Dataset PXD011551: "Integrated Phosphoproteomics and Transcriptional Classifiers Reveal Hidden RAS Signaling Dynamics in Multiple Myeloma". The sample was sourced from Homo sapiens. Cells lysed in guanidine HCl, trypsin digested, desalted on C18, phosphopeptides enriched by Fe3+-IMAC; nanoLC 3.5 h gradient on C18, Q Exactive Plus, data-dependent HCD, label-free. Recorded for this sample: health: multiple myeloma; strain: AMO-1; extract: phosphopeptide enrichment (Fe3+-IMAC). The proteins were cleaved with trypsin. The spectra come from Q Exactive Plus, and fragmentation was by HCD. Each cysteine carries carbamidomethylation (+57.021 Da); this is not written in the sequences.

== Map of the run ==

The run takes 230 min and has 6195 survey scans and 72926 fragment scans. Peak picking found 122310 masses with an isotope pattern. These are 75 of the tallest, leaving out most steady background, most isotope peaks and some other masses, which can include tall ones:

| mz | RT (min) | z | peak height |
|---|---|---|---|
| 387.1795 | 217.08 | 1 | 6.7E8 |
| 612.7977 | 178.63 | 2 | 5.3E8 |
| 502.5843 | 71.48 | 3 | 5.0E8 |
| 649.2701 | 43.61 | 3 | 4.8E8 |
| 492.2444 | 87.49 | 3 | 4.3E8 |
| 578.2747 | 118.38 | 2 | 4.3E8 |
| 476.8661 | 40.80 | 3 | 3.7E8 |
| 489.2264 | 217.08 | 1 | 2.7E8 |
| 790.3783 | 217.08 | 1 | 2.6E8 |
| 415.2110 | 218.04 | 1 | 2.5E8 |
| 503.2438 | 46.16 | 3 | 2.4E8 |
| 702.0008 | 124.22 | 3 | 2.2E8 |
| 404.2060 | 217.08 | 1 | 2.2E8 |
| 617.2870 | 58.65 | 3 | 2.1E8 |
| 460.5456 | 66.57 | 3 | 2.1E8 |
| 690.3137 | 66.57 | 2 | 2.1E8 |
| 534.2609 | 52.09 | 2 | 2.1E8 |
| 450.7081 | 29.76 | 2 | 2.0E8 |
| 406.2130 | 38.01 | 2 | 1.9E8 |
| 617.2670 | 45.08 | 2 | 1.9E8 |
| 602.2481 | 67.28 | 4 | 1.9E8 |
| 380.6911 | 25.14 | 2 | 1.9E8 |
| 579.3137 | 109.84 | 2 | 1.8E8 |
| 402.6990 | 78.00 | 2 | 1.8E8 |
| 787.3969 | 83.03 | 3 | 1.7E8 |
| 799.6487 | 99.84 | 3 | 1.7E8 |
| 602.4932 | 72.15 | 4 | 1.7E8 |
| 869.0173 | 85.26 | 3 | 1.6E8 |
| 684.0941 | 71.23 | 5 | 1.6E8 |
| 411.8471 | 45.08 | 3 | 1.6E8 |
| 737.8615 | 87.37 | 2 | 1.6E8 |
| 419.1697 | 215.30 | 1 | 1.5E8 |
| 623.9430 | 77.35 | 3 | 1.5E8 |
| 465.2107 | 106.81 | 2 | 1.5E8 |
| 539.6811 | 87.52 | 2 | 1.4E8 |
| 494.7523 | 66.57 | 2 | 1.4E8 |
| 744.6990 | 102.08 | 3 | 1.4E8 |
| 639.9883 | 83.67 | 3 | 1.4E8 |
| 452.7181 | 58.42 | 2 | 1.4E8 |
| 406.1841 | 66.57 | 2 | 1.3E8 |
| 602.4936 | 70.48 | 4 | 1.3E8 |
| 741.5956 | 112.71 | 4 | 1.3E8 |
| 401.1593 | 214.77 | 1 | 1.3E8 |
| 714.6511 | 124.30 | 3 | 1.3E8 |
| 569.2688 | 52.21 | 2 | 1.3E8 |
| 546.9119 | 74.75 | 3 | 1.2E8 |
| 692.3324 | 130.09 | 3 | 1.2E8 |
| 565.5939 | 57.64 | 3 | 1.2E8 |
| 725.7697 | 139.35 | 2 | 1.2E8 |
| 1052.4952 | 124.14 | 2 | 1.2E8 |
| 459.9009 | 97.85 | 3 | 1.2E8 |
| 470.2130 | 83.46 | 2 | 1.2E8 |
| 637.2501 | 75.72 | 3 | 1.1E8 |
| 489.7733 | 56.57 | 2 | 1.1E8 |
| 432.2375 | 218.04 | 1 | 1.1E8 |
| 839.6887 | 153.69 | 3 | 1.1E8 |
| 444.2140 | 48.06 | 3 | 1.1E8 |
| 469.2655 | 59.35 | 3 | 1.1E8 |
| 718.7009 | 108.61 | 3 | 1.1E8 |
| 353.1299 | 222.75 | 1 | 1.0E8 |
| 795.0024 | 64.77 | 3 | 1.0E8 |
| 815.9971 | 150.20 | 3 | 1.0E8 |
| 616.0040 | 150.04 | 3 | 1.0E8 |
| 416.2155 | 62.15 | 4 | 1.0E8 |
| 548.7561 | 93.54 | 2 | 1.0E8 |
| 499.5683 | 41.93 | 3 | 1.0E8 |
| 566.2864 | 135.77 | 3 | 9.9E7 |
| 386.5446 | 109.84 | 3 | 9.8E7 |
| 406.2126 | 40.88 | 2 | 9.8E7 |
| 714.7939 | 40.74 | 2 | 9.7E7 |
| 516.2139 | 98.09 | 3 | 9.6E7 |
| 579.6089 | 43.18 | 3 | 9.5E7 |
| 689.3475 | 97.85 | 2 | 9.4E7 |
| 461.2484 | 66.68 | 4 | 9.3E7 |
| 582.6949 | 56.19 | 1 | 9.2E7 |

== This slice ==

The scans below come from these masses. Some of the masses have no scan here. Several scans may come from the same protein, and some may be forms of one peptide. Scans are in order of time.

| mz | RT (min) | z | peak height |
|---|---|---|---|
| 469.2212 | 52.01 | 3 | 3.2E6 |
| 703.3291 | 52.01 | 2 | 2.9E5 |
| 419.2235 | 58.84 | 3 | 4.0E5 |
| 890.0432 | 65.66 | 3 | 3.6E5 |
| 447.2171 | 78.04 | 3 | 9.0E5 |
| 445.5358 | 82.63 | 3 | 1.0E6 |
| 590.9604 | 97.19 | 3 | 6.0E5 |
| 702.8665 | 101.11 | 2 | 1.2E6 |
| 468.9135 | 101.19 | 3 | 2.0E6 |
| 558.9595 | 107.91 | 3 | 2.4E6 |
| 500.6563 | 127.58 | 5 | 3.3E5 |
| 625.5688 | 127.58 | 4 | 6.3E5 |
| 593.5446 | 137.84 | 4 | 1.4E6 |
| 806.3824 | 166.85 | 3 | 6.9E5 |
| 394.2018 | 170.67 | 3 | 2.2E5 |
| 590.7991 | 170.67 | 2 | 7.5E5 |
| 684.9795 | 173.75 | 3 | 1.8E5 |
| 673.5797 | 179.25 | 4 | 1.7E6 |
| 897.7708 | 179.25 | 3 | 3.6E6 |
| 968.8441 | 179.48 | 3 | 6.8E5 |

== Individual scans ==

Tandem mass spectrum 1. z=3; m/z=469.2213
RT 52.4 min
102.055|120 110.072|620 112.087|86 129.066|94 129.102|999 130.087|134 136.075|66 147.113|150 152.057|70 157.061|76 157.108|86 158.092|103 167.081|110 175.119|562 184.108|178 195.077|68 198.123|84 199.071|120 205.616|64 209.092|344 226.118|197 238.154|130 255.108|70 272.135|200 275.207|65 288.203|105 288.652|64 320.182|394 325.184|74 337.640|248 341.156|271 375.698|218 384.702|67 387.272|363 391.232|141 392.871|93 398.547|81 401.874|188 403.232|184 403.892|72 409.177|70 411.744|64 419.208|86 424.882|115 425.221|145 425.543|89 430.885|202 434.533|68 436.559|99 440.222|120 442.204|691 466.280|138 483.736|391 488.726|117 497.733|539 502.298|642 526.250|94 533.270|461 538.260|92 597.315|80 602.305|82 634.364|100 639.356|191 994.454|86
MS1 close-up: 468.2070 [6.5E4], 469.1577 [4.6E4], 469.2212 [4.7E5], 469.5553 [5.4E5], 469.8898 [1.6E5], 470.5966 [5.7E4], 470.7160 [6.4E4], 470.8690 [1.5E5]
Fragment matches: 175.119 [y1], 288.203 [y2], 387.272 [y3], 502.298 [y4], 639.356 [y5], 320.182 [y5++], 384.702 [y6++], 255.108 [b4++], 157.108 [y1-H2O], 158.092 [y1-NH3], 375.698 [y6-H2O++], 440.222 [y7-H2O++], 483.736 [y8-H3PO4++], 533.270 [y9-H3PO4++], 597.315 [y10-H3PO4++], 226.118 [b2-NH3], 325.184 [b3-NH3], 436.559 [precursor-H3PO4+++], 102.055 [Imm-E], 110.072 [Imm-H], 112.087 [Imm-R-NH3]
Possible identities:
- NKVS[Phospho]EEHDVLR [99%]
From: Hematopoietic lineage cell-specific protein (HCLS1, P14317)

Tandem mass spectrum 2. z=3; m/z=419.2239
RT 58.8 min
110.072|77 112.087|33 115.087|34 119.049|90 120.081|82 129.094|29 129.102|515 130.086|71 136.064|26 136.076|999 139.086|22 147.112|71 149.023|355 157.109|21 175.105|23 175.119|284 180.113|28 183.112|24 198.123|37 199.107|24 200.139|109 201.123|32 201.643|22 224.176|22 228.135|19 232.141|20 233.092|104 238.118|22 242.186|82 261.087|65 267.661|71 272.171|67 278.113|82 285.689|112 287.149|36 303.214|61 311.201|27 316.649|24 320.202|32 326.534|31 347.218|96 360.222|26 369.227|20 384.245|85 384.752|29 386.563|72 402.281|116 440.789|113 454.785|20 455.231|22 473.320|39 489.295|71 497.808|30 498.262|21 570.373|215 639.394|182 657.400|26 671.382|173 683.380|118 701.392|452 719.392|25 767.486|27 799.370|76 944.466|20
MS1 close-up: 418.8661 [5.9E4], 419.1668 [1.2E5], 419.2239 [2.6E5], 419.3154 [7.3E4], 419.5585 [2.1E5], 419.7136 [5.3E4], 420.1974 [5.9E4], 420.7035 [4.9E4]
Fragment matches: 175.119 [y1], 303.214 [y2], 402.281 [y3], 201.643 [y3++], 473.320 [y4], 570.373 [y5], 285.689 [y5++], 278.113 [b2], 157.109 [y1-H2O], 639.394 [y6-H3PO4], 320.202 [y6-H3PO4++], 767.486 [y7-H3PO4], 384.245 [y7-H3PO4++], 440.789 [y8-H3PO4++], 497.808 [y9-H3PO4++], 261.087 [b2-NH3], 386.563 [precursor-H3PO4+++], 200.139 [NL-CO internal], 228.135 [NL internal], 242.186 [LK internal], 112.087 [Imm-R-NH3], 136.076 [Imm-Y]
Possible identities:
- YNLKS[Phospho]PAVKR [99%]
From: Ubiquitin-conjugating enzyme E2 J1 (UBE2J1, Q9Y385)

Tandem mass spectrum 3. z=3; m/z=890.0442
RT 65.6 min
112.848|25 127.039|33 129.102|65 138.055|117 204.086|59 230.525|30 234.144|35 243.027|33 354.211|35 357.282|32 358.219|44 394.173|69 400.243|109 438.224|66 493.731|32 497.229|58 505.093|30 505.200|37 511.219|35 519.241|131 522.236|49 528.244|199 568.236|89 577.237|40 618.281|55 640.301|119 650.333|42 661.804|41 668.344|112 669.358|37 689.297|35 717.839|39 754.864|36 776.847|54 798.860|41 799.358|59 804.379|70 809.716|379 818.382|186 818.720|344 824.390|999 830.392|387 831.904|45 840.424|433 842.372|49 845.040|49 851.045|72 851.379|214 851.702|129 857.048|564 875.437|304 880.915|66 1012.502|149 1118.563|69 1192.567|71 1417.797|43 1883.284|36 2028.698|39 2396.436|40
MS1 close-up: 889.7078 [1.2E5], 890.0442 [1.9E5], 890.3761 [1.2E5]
Fragment matches: -
Possible identities: none found

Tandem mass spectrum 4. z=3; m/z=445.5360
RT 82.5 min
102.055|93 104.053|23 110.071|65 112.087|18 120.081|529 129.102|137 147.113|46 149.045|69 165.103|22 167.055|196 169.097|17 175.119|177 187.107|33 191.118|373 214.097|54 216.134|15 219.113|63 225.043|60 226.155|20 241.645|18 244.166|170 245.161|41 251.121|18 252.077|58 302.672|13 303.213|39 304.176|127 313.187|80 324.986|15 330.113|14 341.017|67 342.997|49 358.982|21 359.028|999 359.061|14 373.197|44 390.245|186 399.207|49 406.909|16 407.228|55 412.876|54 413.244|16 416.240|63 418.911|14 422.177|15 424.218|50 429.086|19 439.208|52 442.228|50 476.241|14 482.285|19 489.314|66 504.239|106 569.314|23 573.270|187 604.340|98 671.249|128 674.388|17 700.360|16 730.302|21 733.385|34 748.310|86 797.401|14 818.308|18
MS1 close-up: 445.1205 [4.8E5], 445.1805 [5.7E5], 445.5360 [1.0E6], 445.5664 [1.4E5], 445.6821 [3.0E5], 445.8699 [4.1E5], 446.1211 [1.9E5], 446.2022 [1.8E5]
Fragment matches: 175.119 [y1], 303.213 [y2], 390.245 [y3], 489.314 [y4], 245.161 [y4++], 604.340 [y5], 302.672 [y5++], 733.385 [y6], 304.176 [b2], 373.197 [b3-H3PO4], 504.239 [b4-H3PO4], 748.310 [b6-H3PO4], 412.876 [precursor-H3PO4+++], 102.055 [Imm-E], 104.053 [Imm-M], 112.087 [Imm-R-NH3], 120.081 [Imm-F]
Possible identities:
- RFS[Phospho]MEDVSKR [99%]
From: Cyclin-dependent kinase 18 (CDK18, Q07002)

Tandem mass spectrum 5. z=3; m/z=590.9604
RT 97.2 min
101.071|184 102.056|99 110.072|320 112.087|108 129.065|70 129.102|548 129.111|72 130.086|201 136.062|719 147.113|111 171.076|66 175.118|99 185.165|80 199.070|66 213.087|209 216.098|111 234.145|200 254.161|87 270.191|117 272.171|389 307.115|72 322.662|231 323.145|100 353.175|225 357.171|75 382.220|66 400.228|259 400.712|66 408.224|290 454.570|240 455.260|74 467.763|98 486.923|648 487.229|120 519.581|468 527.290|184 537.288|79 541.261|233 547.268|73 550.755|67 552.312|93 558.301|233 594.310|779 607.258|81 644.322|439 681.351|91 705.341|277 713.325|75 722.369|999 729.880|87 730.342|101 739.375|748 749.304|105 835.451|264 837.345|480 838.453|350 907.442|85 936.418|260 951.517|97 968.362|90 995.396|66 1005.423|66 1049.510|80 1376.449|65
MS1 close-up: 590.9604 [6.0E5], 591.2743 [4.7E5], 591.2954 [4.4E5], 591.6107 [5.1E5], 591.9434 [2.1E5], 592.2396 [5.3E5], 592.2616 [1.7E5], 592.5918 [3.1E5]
Fragment matches: 175.118 [y1], 272.171 [y2], 400.228 [y3], 537.288 [y4], 594.310 [y5], 722.369 [y6], 835.451 [y7], 467.763 [y8++], 270.191 [b2], 837.345 [b7], 936.418 [b8], 1049.510 [b9], 254.161 [y2-H2O], 382.220 [y3-H2O], 705.341 [y6-NH3], 353.175 [y6-NH3++], 527.290 [b5-H3PO4], 607.258 [b5-H2O], 739.375 [b7-H3PO4], 951.517 [b9-H3PO4], 558.301 [precursor-H3PO4+++], 213.087 [PD internal], 323.145 [QGH internal], 101.071 [Imm-Q], 110.072 [Imm-H], 112.087 [Imm-R-NH3]
Possible identities:
- RLSTS[Phospho]PDVIQGHQPR [45%]
- RLS[Phospho]TSPDVIQGHQPR [35%]
- RLST[Phospho]SPDVIQGHQPR [20%]
From: Ubiquitin-conjugating enzyme E2 J1 (UBE2J1, Q9Y385)

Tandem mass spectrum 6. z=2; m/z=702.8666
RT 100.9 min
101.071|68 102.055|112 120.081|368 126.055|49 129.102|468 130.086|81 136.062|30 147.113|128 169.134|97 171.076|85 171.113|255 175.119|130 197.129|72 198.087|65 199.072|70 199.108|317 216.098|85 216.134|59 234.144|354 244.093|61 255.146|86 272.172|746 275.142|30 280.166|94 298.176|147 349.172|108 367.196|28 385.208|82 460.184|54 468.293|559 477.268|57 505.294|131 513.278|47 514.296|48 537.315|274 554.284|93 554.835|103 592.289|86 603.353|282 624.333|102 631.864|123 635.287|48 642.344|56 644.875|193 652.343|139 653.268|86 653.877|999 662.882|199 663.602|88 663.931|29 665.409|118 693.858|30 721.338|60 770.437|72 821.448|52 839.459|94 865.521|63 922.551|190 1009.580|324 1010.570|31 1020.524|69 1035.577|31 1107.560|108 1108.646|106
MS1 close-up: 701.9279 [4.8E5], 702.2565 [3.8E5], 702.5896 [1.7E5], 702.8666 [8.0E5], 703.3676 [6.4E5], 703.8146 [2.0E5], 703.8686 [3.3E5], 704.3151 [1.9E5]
Fragment matches: 175.119 [y1], 272.172 [y2], 468.293 [y4], 635.287 [y5], 1020.524 [y9], 1107.560 [y10], 554.284 [y10++], 652.343 [y12++], 199.108 [b2], 298.176 [b3], 385.208 [b4], 642.344 [b7], 770.437 [b8], 255.146 [y2-NH3], 537.315 [y5-H3PO4], 665.409 [y6-H3PO4], 865.521 [y8-H3PO4], 922.551 [y9-H3PO4], 1009.580 [y10-H3PO4], 505.294 [y10-H3PO4++], 1108.646 [y11-H3PO4], 603.353 [y12-H3PO4++], 280.166 [b3-H2O], 367.196 [b4-H2O], 624.333 [b7-H2O], 839.459 [b9-H3PO4], 1035.577 [b11-H3PO4], 171.113 [a2], 653.877 [precursor-H3PO4++], 693.858 [precursor-H2O++], 169.134 [PV-CO internal], 197.129 [PV internal]
Possible identities:
- TPVSGSLKS[Phospho]PVPR [99%]
From: THO complex subunit 2 (THOC2, Q8NI27)

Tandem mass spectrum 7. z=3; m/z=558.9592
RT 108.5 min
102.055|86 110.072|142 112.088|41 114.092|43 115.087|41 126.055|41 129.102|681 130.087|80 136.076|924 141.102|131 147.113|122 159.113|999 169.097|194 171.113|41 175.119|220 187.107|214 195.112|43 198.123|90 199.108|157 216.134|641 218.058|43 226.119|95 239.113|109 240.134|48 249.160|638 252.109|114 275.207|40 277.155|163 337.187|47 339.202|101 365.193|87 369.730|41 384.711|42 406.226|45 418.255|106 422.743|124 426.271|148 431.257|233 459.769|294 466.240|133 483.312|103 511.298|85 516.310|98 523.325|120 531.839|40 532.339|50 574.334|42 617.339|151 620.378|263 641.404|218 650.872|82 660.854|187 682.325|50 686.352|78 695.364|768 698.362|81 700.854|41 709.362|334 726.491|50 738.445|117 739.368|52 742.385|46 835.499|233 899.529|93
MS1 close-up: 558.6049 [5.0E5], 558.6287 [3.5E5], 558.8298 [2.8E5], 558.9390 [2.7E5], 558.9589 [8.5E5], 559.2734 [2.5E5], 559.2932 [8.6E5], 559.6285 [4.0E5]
Fragment matches: 147.113 [y1], 739.368 [y6], 277.155 [b2], 742.385 [b6], 617.339 [b11++], 129.102 [y1-H2O], 130.087 [y1-NH3], 216.134 [y2-H3PO4], 431.257 [y4-H3PO4], 641.404 [y6-H3PO4], 738.445 [y7-H3PO4], 369.730 [y7-H3PO4++], 835.499 [y8-H3PO4], 418.255 [y8-H3PO4++], 650.872 [y12-H3PO4++], 249.160 [a2], 365.193 [INH internal], 426.271 [PLSK internal], 466.240 [INHT internal], 523.325 [PPLSK internal], 620.378 [PPPLSK internal], 110.072 [Imm-H], 136.076 [Imm-Y]
Possible identities:
- LYINHTPPPLSKS[Phospho]K [95%]
- LYINHTPPPLS[Phospho]KSK [5%]
From: THO complex subunit 2 (THOC2, Q8NI27)

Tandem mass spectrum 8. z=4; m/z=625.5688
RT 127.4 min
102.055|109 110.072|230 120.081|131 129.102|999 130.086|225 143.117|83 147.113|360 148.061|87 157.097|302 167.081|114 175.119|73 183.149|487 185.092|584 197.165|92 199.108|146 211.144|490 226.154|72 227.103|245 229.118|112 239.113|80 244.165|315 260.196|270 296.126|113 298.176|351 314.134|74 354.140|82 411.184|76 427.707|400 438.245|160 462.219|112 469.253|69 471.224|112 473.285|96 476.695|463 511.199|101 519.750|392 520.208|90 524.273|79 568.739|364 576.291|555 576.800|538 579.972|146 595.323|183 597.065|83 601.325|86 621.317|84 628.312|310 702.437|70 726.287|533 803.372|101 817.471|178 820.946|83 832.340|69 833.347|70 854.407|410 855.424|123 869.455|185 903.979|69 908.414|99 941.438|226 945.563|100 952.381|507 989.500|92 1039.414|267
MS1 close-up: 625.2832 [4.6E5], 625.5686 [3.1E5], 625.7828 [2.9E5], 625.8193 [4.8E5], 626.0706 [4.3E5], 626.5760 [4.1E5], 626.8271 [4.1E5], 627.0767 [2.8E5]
Fragment matches: 147.113 [y1], 260.196 [y2], 702.437 [y6], 817.471 [y7], 945.563 [y8], 473.285 [y8++], 820.946 [y15++], 595.323 [b5], 199.108 [b5+++], 129.102 [y1-H2O], 130.086 [y1-NH3], 903.979 [y17-H3PO4++], 621.317 [precursor-NH3++++], 102.055 [Imm-E], 110.072 [Imm-H]
Possible identities:
- KIDTHPS[Phospho]PSHSSTVKDSLIELK [75%]
From: THO complex subunit 2 (THOC2, Q8NI27), if the peptide is right

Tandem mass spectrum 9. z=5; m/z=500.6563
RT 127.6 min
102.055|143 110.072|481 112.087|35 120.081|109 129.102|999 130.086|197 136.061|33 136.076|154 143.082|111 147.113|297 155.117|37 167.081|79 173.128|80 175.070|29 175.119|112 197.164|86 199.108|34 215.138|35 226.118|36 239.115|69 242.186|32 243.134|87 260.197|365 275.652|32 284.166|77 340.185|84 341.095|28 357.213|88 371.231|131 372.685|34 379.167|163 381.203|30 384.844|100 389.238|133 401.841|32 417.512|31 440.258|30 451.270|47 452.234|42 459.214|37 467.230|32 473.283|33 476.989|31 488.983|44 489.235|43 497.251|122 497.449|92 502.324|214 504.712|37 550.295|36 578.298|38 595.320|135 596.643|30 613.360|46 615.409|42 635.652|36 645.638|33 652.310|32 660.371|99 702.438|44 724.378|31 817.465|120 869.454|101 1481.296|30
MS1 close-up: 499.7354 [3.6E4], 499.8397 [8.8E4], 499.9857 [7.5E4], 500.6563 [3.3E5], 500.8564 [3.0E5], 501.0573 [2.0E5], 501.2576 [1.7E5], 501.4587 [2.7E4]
Fragment matches: 147.113 [y1], 260.197 [y2], 389.238 [y3], 502.324 [y4], 615.409 [y5], 702.438 [y6], 817.465 [y7], 473.283 [y8++], 660.371 [y12++], 635.652 [y17+++], 242.186 [b2], 357.213 [b3], 595.320 [b5], 129.102 [y1-H2O], 130.086 [y1-NH3], 371.231 [y3-H2O], 340.185 [b3-NH3], 578.298 [b5-NH3], 381.203 [b7-H3PO4++], 497.251 [precursor-NH3^5], 175.070 [SS internal], 215.138 [IE-CO internal], 239.115 [TH internal], 243.134 [IE internal], 102.055 [Imm-E], 110.072 [Imm-H], 497.449 [precursor-NH3^5 isotope]
Possible identities:
- KIDTHPS[Phospho]PSHSSTVKDSLIELK [90%]
- KIDTHPSPS[Phospho]HSSTVKDSLIELK [5%]
From: THO complex subunit 2 (THOC2, Q8NI27)

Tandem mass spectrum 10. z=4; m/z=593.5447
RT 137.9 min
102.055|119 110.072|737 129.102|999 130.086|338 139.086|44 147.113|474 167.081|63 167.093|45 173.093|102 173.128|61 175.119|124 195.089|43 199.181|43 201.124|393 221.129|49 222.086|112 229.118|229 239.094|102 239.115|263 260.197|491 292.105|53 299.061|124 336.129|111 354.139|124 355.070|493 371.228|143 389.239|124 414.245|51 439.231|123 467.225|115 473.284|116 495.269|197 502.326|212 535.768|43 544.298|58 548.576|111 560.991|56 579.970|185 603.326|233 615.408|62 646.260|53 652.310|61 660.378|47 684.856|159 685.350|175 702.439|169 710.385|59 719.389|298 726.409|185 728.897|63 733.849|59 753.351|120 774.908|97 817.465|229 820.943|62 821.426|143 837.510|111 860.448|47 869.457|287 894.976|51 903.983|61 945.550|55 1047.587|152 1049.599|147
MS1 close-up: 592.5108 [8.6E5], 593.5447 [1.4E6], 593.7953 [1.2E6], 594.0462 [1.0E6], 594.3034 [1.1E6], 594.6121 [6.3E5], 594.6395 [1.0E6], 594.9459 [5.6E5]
Compared with scan 9, this peptide measures about 128.10 Da lighter. Shared peaks include scan 9's y2, y3, y4, y5, y6, y7, y8++ and y12++. Moved by the same mass: scan 9's b3 to 229.118 (b2 here), b5 to 467.225 (b4 here).
Fragment matches: 147.113 [y1], 260.197 [y2], 389.239 [y3], 502.326 [y4], 615.408 [y5], 702.439 [y6], 817.465 [y7], 473.284 [y8++], 660.378 [y12++], 728.897 [y13++], 820.943 [y15++], 229.118 [b2], 467.225 [b4], 129.102 [y1-H2O], 130.086 [y1-NH3], 371.228 [y3-H2O], 903.983 [y17-H3PO4++], 201.124 [a2], 439.231 [a4], 239.115 [TH internal], 336.129 [DTH-H2O internal], 354.139 [DTH internal], 102.055 [Imm-E], 110.072 [Imm-H]
Possible identities:
- IDTHPS[Phospho]PSHSSTVKDSLIELK [95%]
From: THO complex subunit 2 (THOC2, Q8NI27)

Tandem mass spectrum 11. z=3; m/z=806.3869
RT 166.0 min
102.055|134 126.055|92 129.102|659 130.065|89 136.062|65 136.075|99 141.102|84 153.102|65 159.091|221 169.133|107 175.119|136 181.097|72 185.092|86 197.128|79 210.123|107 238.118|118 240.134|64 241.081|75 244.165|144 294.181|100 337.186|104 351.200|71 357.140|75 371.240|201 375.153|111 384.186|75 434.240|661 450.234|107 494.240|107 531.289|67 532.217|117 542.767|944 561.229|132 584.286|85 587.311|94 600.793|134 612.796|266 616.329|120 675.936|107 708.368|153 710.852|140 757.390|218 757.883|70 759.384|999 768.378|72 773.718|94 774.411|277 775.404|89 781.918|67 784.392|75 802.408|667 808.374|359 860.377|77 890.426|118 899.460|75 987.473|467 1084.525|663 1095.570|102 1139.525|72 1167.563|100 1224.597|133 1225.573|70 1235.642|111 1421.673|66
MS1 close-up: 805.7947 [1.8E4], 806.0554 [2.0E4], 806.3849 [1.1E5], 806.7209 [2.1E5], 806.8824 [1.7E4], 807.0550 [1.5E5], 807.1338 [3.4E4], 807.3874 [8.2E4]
Fragment matches: 175.119 [y1], 371.240 [y3], 587.311 [y5], 890.426 [y8], 987.473 [y9], 494.240 [y9++], 1084.525 [y10], 542.767 [y10++], 808.374 [y15++], 616.329 [b6], 802.408 [b7], 899.460 [b8], 450.234 [b8++], 1167.563 [y11-H3PO4], 584.286 [y11-H3PO4++], 612.796 [y12-H3PO4++], 710.852 [y14-H3PO4++], 759.384 [y15-H3PO4++], 784.392 [b7-H2O], 1235.642 [b12-H3PO4], 774.411 [a7], 773.718 [precursor-H3PO4+++], 169.133 [PV-CO internal], 185.092 [PS internal], 197.128 [PV internal], 294.181 [PPV internal], 351.200 [PPVG internal], 375.153 [SSEA internal], 532.217 [PPVGT[Phospho] internal], 102.055 [Imm-E], 159.091 [Imm-W]
Possible identities:
- KISSEAWPPVGT[Phospho]PPSSESEPVR [99%]
From: Hematopoietic lineage cell-specific protein (HCLS1, P14317)

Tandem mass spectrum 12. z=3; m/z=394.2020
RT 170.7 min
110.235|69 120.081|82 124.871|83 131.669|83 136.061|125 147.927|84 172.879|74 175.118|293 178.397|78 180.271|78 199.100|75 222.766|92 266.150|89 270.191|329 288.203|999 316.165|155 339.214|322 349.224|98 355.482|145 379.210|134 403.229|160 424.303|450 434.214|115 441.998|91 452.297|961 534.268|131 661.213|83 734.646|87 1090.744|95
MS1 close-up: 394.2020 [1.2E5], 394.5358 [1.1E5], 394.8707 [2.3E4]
Fragment matches: 175.118 [y1], 288.203 [y2], 403.229 [y3], 534.268 [y4], 316.165 [y5++], 270.191 [b2], 339.214 [b3-H3PO4], 452.297 [b4-H3PO4]
Possible identities:
- RLS[Phospho]LPMDIR [99%]
From: Cyclin-dependent kinase 18 (CDK18, Q07002)

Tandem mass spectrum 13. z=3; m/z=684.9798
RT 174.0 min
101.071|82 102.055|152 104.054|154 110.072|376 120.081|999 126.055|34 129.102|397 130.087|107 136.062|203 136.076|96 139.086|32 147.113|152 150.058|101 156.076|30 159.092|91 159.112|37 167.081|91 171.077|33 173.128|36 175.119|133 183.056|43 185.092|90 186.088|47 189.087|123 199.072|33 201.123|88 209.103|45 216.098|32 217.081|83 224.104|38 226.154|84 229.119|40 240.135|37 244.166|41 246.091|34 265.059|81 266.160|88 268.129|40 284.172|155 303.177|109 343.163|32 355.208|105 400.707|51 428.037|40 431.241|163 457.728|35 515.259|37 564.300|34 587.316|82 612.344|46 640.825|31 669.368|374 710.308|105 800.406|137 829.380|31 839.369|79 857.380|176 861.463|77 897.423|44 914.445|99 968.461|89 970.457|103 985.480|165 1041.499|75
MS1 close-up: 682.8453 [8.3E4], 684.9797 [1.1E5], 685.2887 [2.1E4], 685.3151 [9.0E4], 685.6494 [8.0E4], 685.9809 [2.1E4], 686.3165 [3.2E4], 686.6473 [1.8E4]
Fragment matches: 147.113 [y1], 284.172 [y2], 355.208 [y3], 612.344 [y6], 669.368 [y7], 800.406 [y8], 400.707 [y8++], 914.445 [y9], 457.728 [y9++], 985.480 [y10], 265.059 [b2], 129.102 [y1-H2O], 130.087 [y1-NH3], 266.160 [y2-H2O], 897.423 [y9-NH3], 968.461 [y10-NH3], 167.081 [b2-H3PO4], 268.129 [b3-H3PO4], 710.308 [b8-H3PO4], 857.380 [b9-H3PO4], 970.457 [b10-H3PO4], 1041.499 [b11-H3PO4], 173.128 [TV-CO internal], 185.092 [PS internal], 186.088 [AN internal], 201.123 [TV internal], 209.103 [AH internal], 216.098 [GGT internal], 246.091 [NM internal], 343.163 [TGPS internal], 104.054 [Imm-M], 110.072 [Imm-H], 120.081 [Imm-F]
Possible identities:
- S[Phospho]PTGPSNSFLANMGGTVAHK [60%]
- SPTGPSNS[Phospho]FLANMGGTVAHK [20%]
- SPTGPS[Phospho]NSFLANMGGTVAHK [15%]
From: Splicing factor 45 (RBM17, Q96I25)

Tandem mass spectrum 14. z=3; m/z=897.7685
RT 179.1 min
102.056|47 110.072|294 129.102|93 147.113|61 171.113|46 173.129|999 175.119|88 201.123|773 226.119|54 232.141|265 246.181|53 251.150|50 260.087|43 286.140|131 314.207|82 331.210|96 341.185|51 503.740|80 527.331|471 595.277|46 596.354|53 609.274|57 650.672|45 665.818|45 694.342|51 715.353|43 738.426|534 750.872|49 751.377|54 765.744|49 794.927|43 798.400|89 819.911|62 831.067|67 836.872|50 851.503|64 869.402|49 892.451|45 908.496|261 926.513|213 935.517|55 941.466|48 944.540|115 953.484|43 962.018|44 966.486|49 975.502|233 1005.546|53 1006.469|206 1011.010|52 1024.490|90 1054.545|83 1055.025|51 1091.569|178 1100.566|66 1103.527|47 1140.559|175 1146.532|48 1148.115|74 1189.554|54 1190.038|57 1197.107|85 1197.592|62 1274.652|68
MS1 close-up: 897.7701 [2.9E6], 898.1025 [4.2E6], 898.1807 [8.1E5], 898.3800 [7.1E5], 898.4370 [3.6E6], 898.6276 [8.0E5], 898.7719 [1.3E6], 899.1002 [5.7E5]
Fragment matches: 175.119 [y1], 232.141 [y2], 331.210 [y3], 527.331 [y5], 1006.469 [y9], 503.740 [y9++], 1024.490 [y18++], 1103.527 [y20++], 1189.554 [y22++], 831.067 [y23+++], 201.123 [b2], 314.207 [b3], 596.354 [y6-H3PO4], 908.496 [y9-H3PO4], 1146.532 [y11-H3PO4], 751.377 [y14-H3PO4++], 819.911 [y15-H3PO4++], 975.502 [y18-H3PO4++], 1054.545 [y20-H3PO4++], 1140.559 [y22-H3PO4++], 1197.107 [y23-H3PO4++], 173.129 [a2], 171.113 [LG internal], 251.150 [LH internal], 260.087 [GDS internal], 286.140 [LGD internal], 110.072 [Imm-H]
Possible identities:
- SLLGDSAPTLHLNKGT[Phospho]PSQS[Phospho]PVVGR [95%]
From: Arf-GAP domain and FG repeat-containing protein 1 (AGFG1, P52594)

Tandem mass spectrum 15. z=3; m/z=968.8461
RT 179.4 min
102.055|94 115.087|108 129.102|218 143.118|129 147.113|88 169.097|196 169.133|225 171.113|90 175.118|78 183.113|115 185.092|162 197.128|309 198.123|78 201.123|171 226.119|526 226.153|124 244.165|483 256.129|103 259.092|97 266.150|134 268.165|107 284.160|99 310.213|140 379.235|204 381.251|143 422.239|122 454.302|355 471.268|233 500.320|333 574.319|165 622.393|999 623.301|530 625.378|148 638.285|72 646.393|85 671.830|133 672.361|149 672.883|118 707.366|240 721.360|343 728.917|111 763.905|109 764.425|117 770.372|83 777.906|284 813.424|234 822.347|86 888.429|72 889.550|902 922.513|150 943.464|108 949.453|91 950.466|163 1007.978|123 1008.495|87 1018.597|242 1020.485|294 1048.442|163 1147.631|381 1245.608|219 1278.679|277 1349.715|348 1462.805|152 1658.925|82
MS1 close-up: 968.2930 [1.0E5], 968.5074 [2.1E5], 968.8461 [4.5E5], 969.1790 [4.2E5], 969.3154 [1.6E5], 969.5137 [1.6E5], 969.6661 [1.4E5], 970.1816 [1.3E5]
Fragment matches: 147.113 [y1], 244.165 [y2], 454.302 [y4], 622.393 [y6], 889.550 [y9], 1018.597 [y10], 1147.631 [y11], 574.319 [y11++], 1278.679 [y12], 1349.715 [y13], 1462.805 [y14], 1658.925 [y16], 171.113 [b2], 949.453 [b8], 1020.485 [b9], 1245.608 [b11], 623.301 [b11++], 671.830 [b12++], 721.360 [b13++], 777.906 [b14++], 813.424 [b15++], 943.464 [b17++], 1007.978 [b18++], 129.102 [y1-H2O], 226.153 [y2-H2O], 625.378 [b6-H3PO4], 922.513 [b9-H3PO4], 728.917 [b14-H3PO4++], 764.425 [b15-H3PO4++], 143.118 [a2], 169.097 [AP internal], 169.133 [PV-CO internal], 183.113 [VT-H2O internal], 197.128 [PV internal], 198.123 [PQ-CO internal], 201.123 [VT internal], 226.119 [PQ internal], 259.092 [EE internal], 266.150 [PAP internal], 268.165 [PAV internal], 310.213 [PVI internal], 379.235 [PAPL internal], 381.251 [PVIA internal], 422.239 [PQPV internal], 102.055 [Imm-E]
Possible identities:
- AVTKRS[Phospho]PEAPQPVIAMEEPAVPAPLPK at M+1 [85%]
- AVT[Phospho]KRSPEAPQPVIAMEEPAVPAPLPK at M+1 [10%]
From: Hematopoietic lineage cell-specific protein (HCLS1, P14317)

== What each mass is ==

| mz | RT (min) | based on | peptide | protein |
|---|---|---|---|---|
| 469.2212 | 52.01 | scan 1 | NKVS[Phospho]EEHDVLR | HCLS1 |
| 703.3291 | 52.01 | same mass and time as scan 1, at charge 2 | NKVS[Phospho]EEHDVLR | HCLS1 |
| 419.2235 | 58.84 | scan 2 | YNLKS[Phospho]PAVKR | UBE2J1 |
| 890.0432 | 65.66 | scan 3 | unlabelled | - |
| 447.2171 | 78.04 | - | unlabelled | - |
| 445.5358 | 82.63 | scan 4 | RFS[Phospho]MEDVSKR | CDK18 |
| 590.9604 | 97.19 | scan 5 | RLSTS[Phospho]PDVIQGHQPR (site uncertain) | UBE2J1 |
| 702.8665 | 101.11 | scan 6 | TPVSGSLKS[Phospho]PVPR | THOC2 |
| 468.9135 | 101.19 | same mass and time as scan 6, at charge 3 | TPVSGSLKS[Phospho]PVPR | THOC2 |
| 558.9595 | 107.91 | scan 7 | LYINHTPPPLSKS[Phospho]K (site uncertain) | THOC2 |
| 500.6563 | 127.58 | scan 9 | KIDTHPS[Phospho]PSHSSTVKDSLIELK (site uncertain) | THOC2 |
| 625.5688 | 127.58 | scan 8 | KIDTHPS[Phospho]PSHSSTVKDSLIELK (uncertain) | THOC2, if the peptide is right |
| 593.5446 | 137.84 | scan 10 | IDTHPS[Phospho]PSHSSTVKDSLIELK | THOC2 |
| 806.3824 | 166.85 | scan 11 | KISSEAWPPVGT[Phospho]PPSSESEPVR | HCLS1 |
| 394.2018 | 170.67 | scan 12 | RLS[Phospho]LPMDIR | CDK18 |
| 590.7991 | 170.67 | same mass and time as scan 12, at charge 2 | RLS[Phospho]LPMDIR | CDK18 |
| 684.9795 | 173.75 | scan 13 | S[Phospho]PTGPSNSFLANMGGTVAHK (site uncertain) | RBM17 |
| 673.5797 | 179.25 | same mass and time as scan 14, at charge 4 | SLLGDSAPTLHLNKGT[Phospho]PSQS[Phospho]PVVGR | AGFG1 |
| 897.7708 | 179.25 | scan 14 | SLLGDSAPTLHLNKGT[Phospho]PSQS[Phospho]PVVGR | AGFG1 |
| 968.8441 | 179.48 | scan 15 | AVTKRS[Phospho]PEAPQPVIAMEEPAVPAPLPK at M+1 (site uncertain) | HCLS1 |

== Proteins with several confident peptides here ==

- Scans 1, 11 and 15: 3 peptides of Hematopoietic lineage cell-specific protein (HCLS1, P14317). These scans cover residues 59-69 and 270-318 of its 486 residues.
- Scans 2 and 5: 2 peptides of Ubiquitin-conjugating enzyme E2 J1 (UBE2J1, Q9Y385). These scans cover residues 5-14 and 264-278 of its 318 residues.
- Scans 4 and 12: 2 peptides of Cyclin-dependent kinase 18 (CDK18, Q07002). These scans cover residues 87-104 of its 474 residues.
- Scans 6, 7, 9 and 10: 4 peptides of THO complex subunit 2 (THOC2, Q8NI27). These scans cover residues 1385-1397, 1411-1432 and 1438-1451 of its 1593 residues. Scan 8 may belong here too.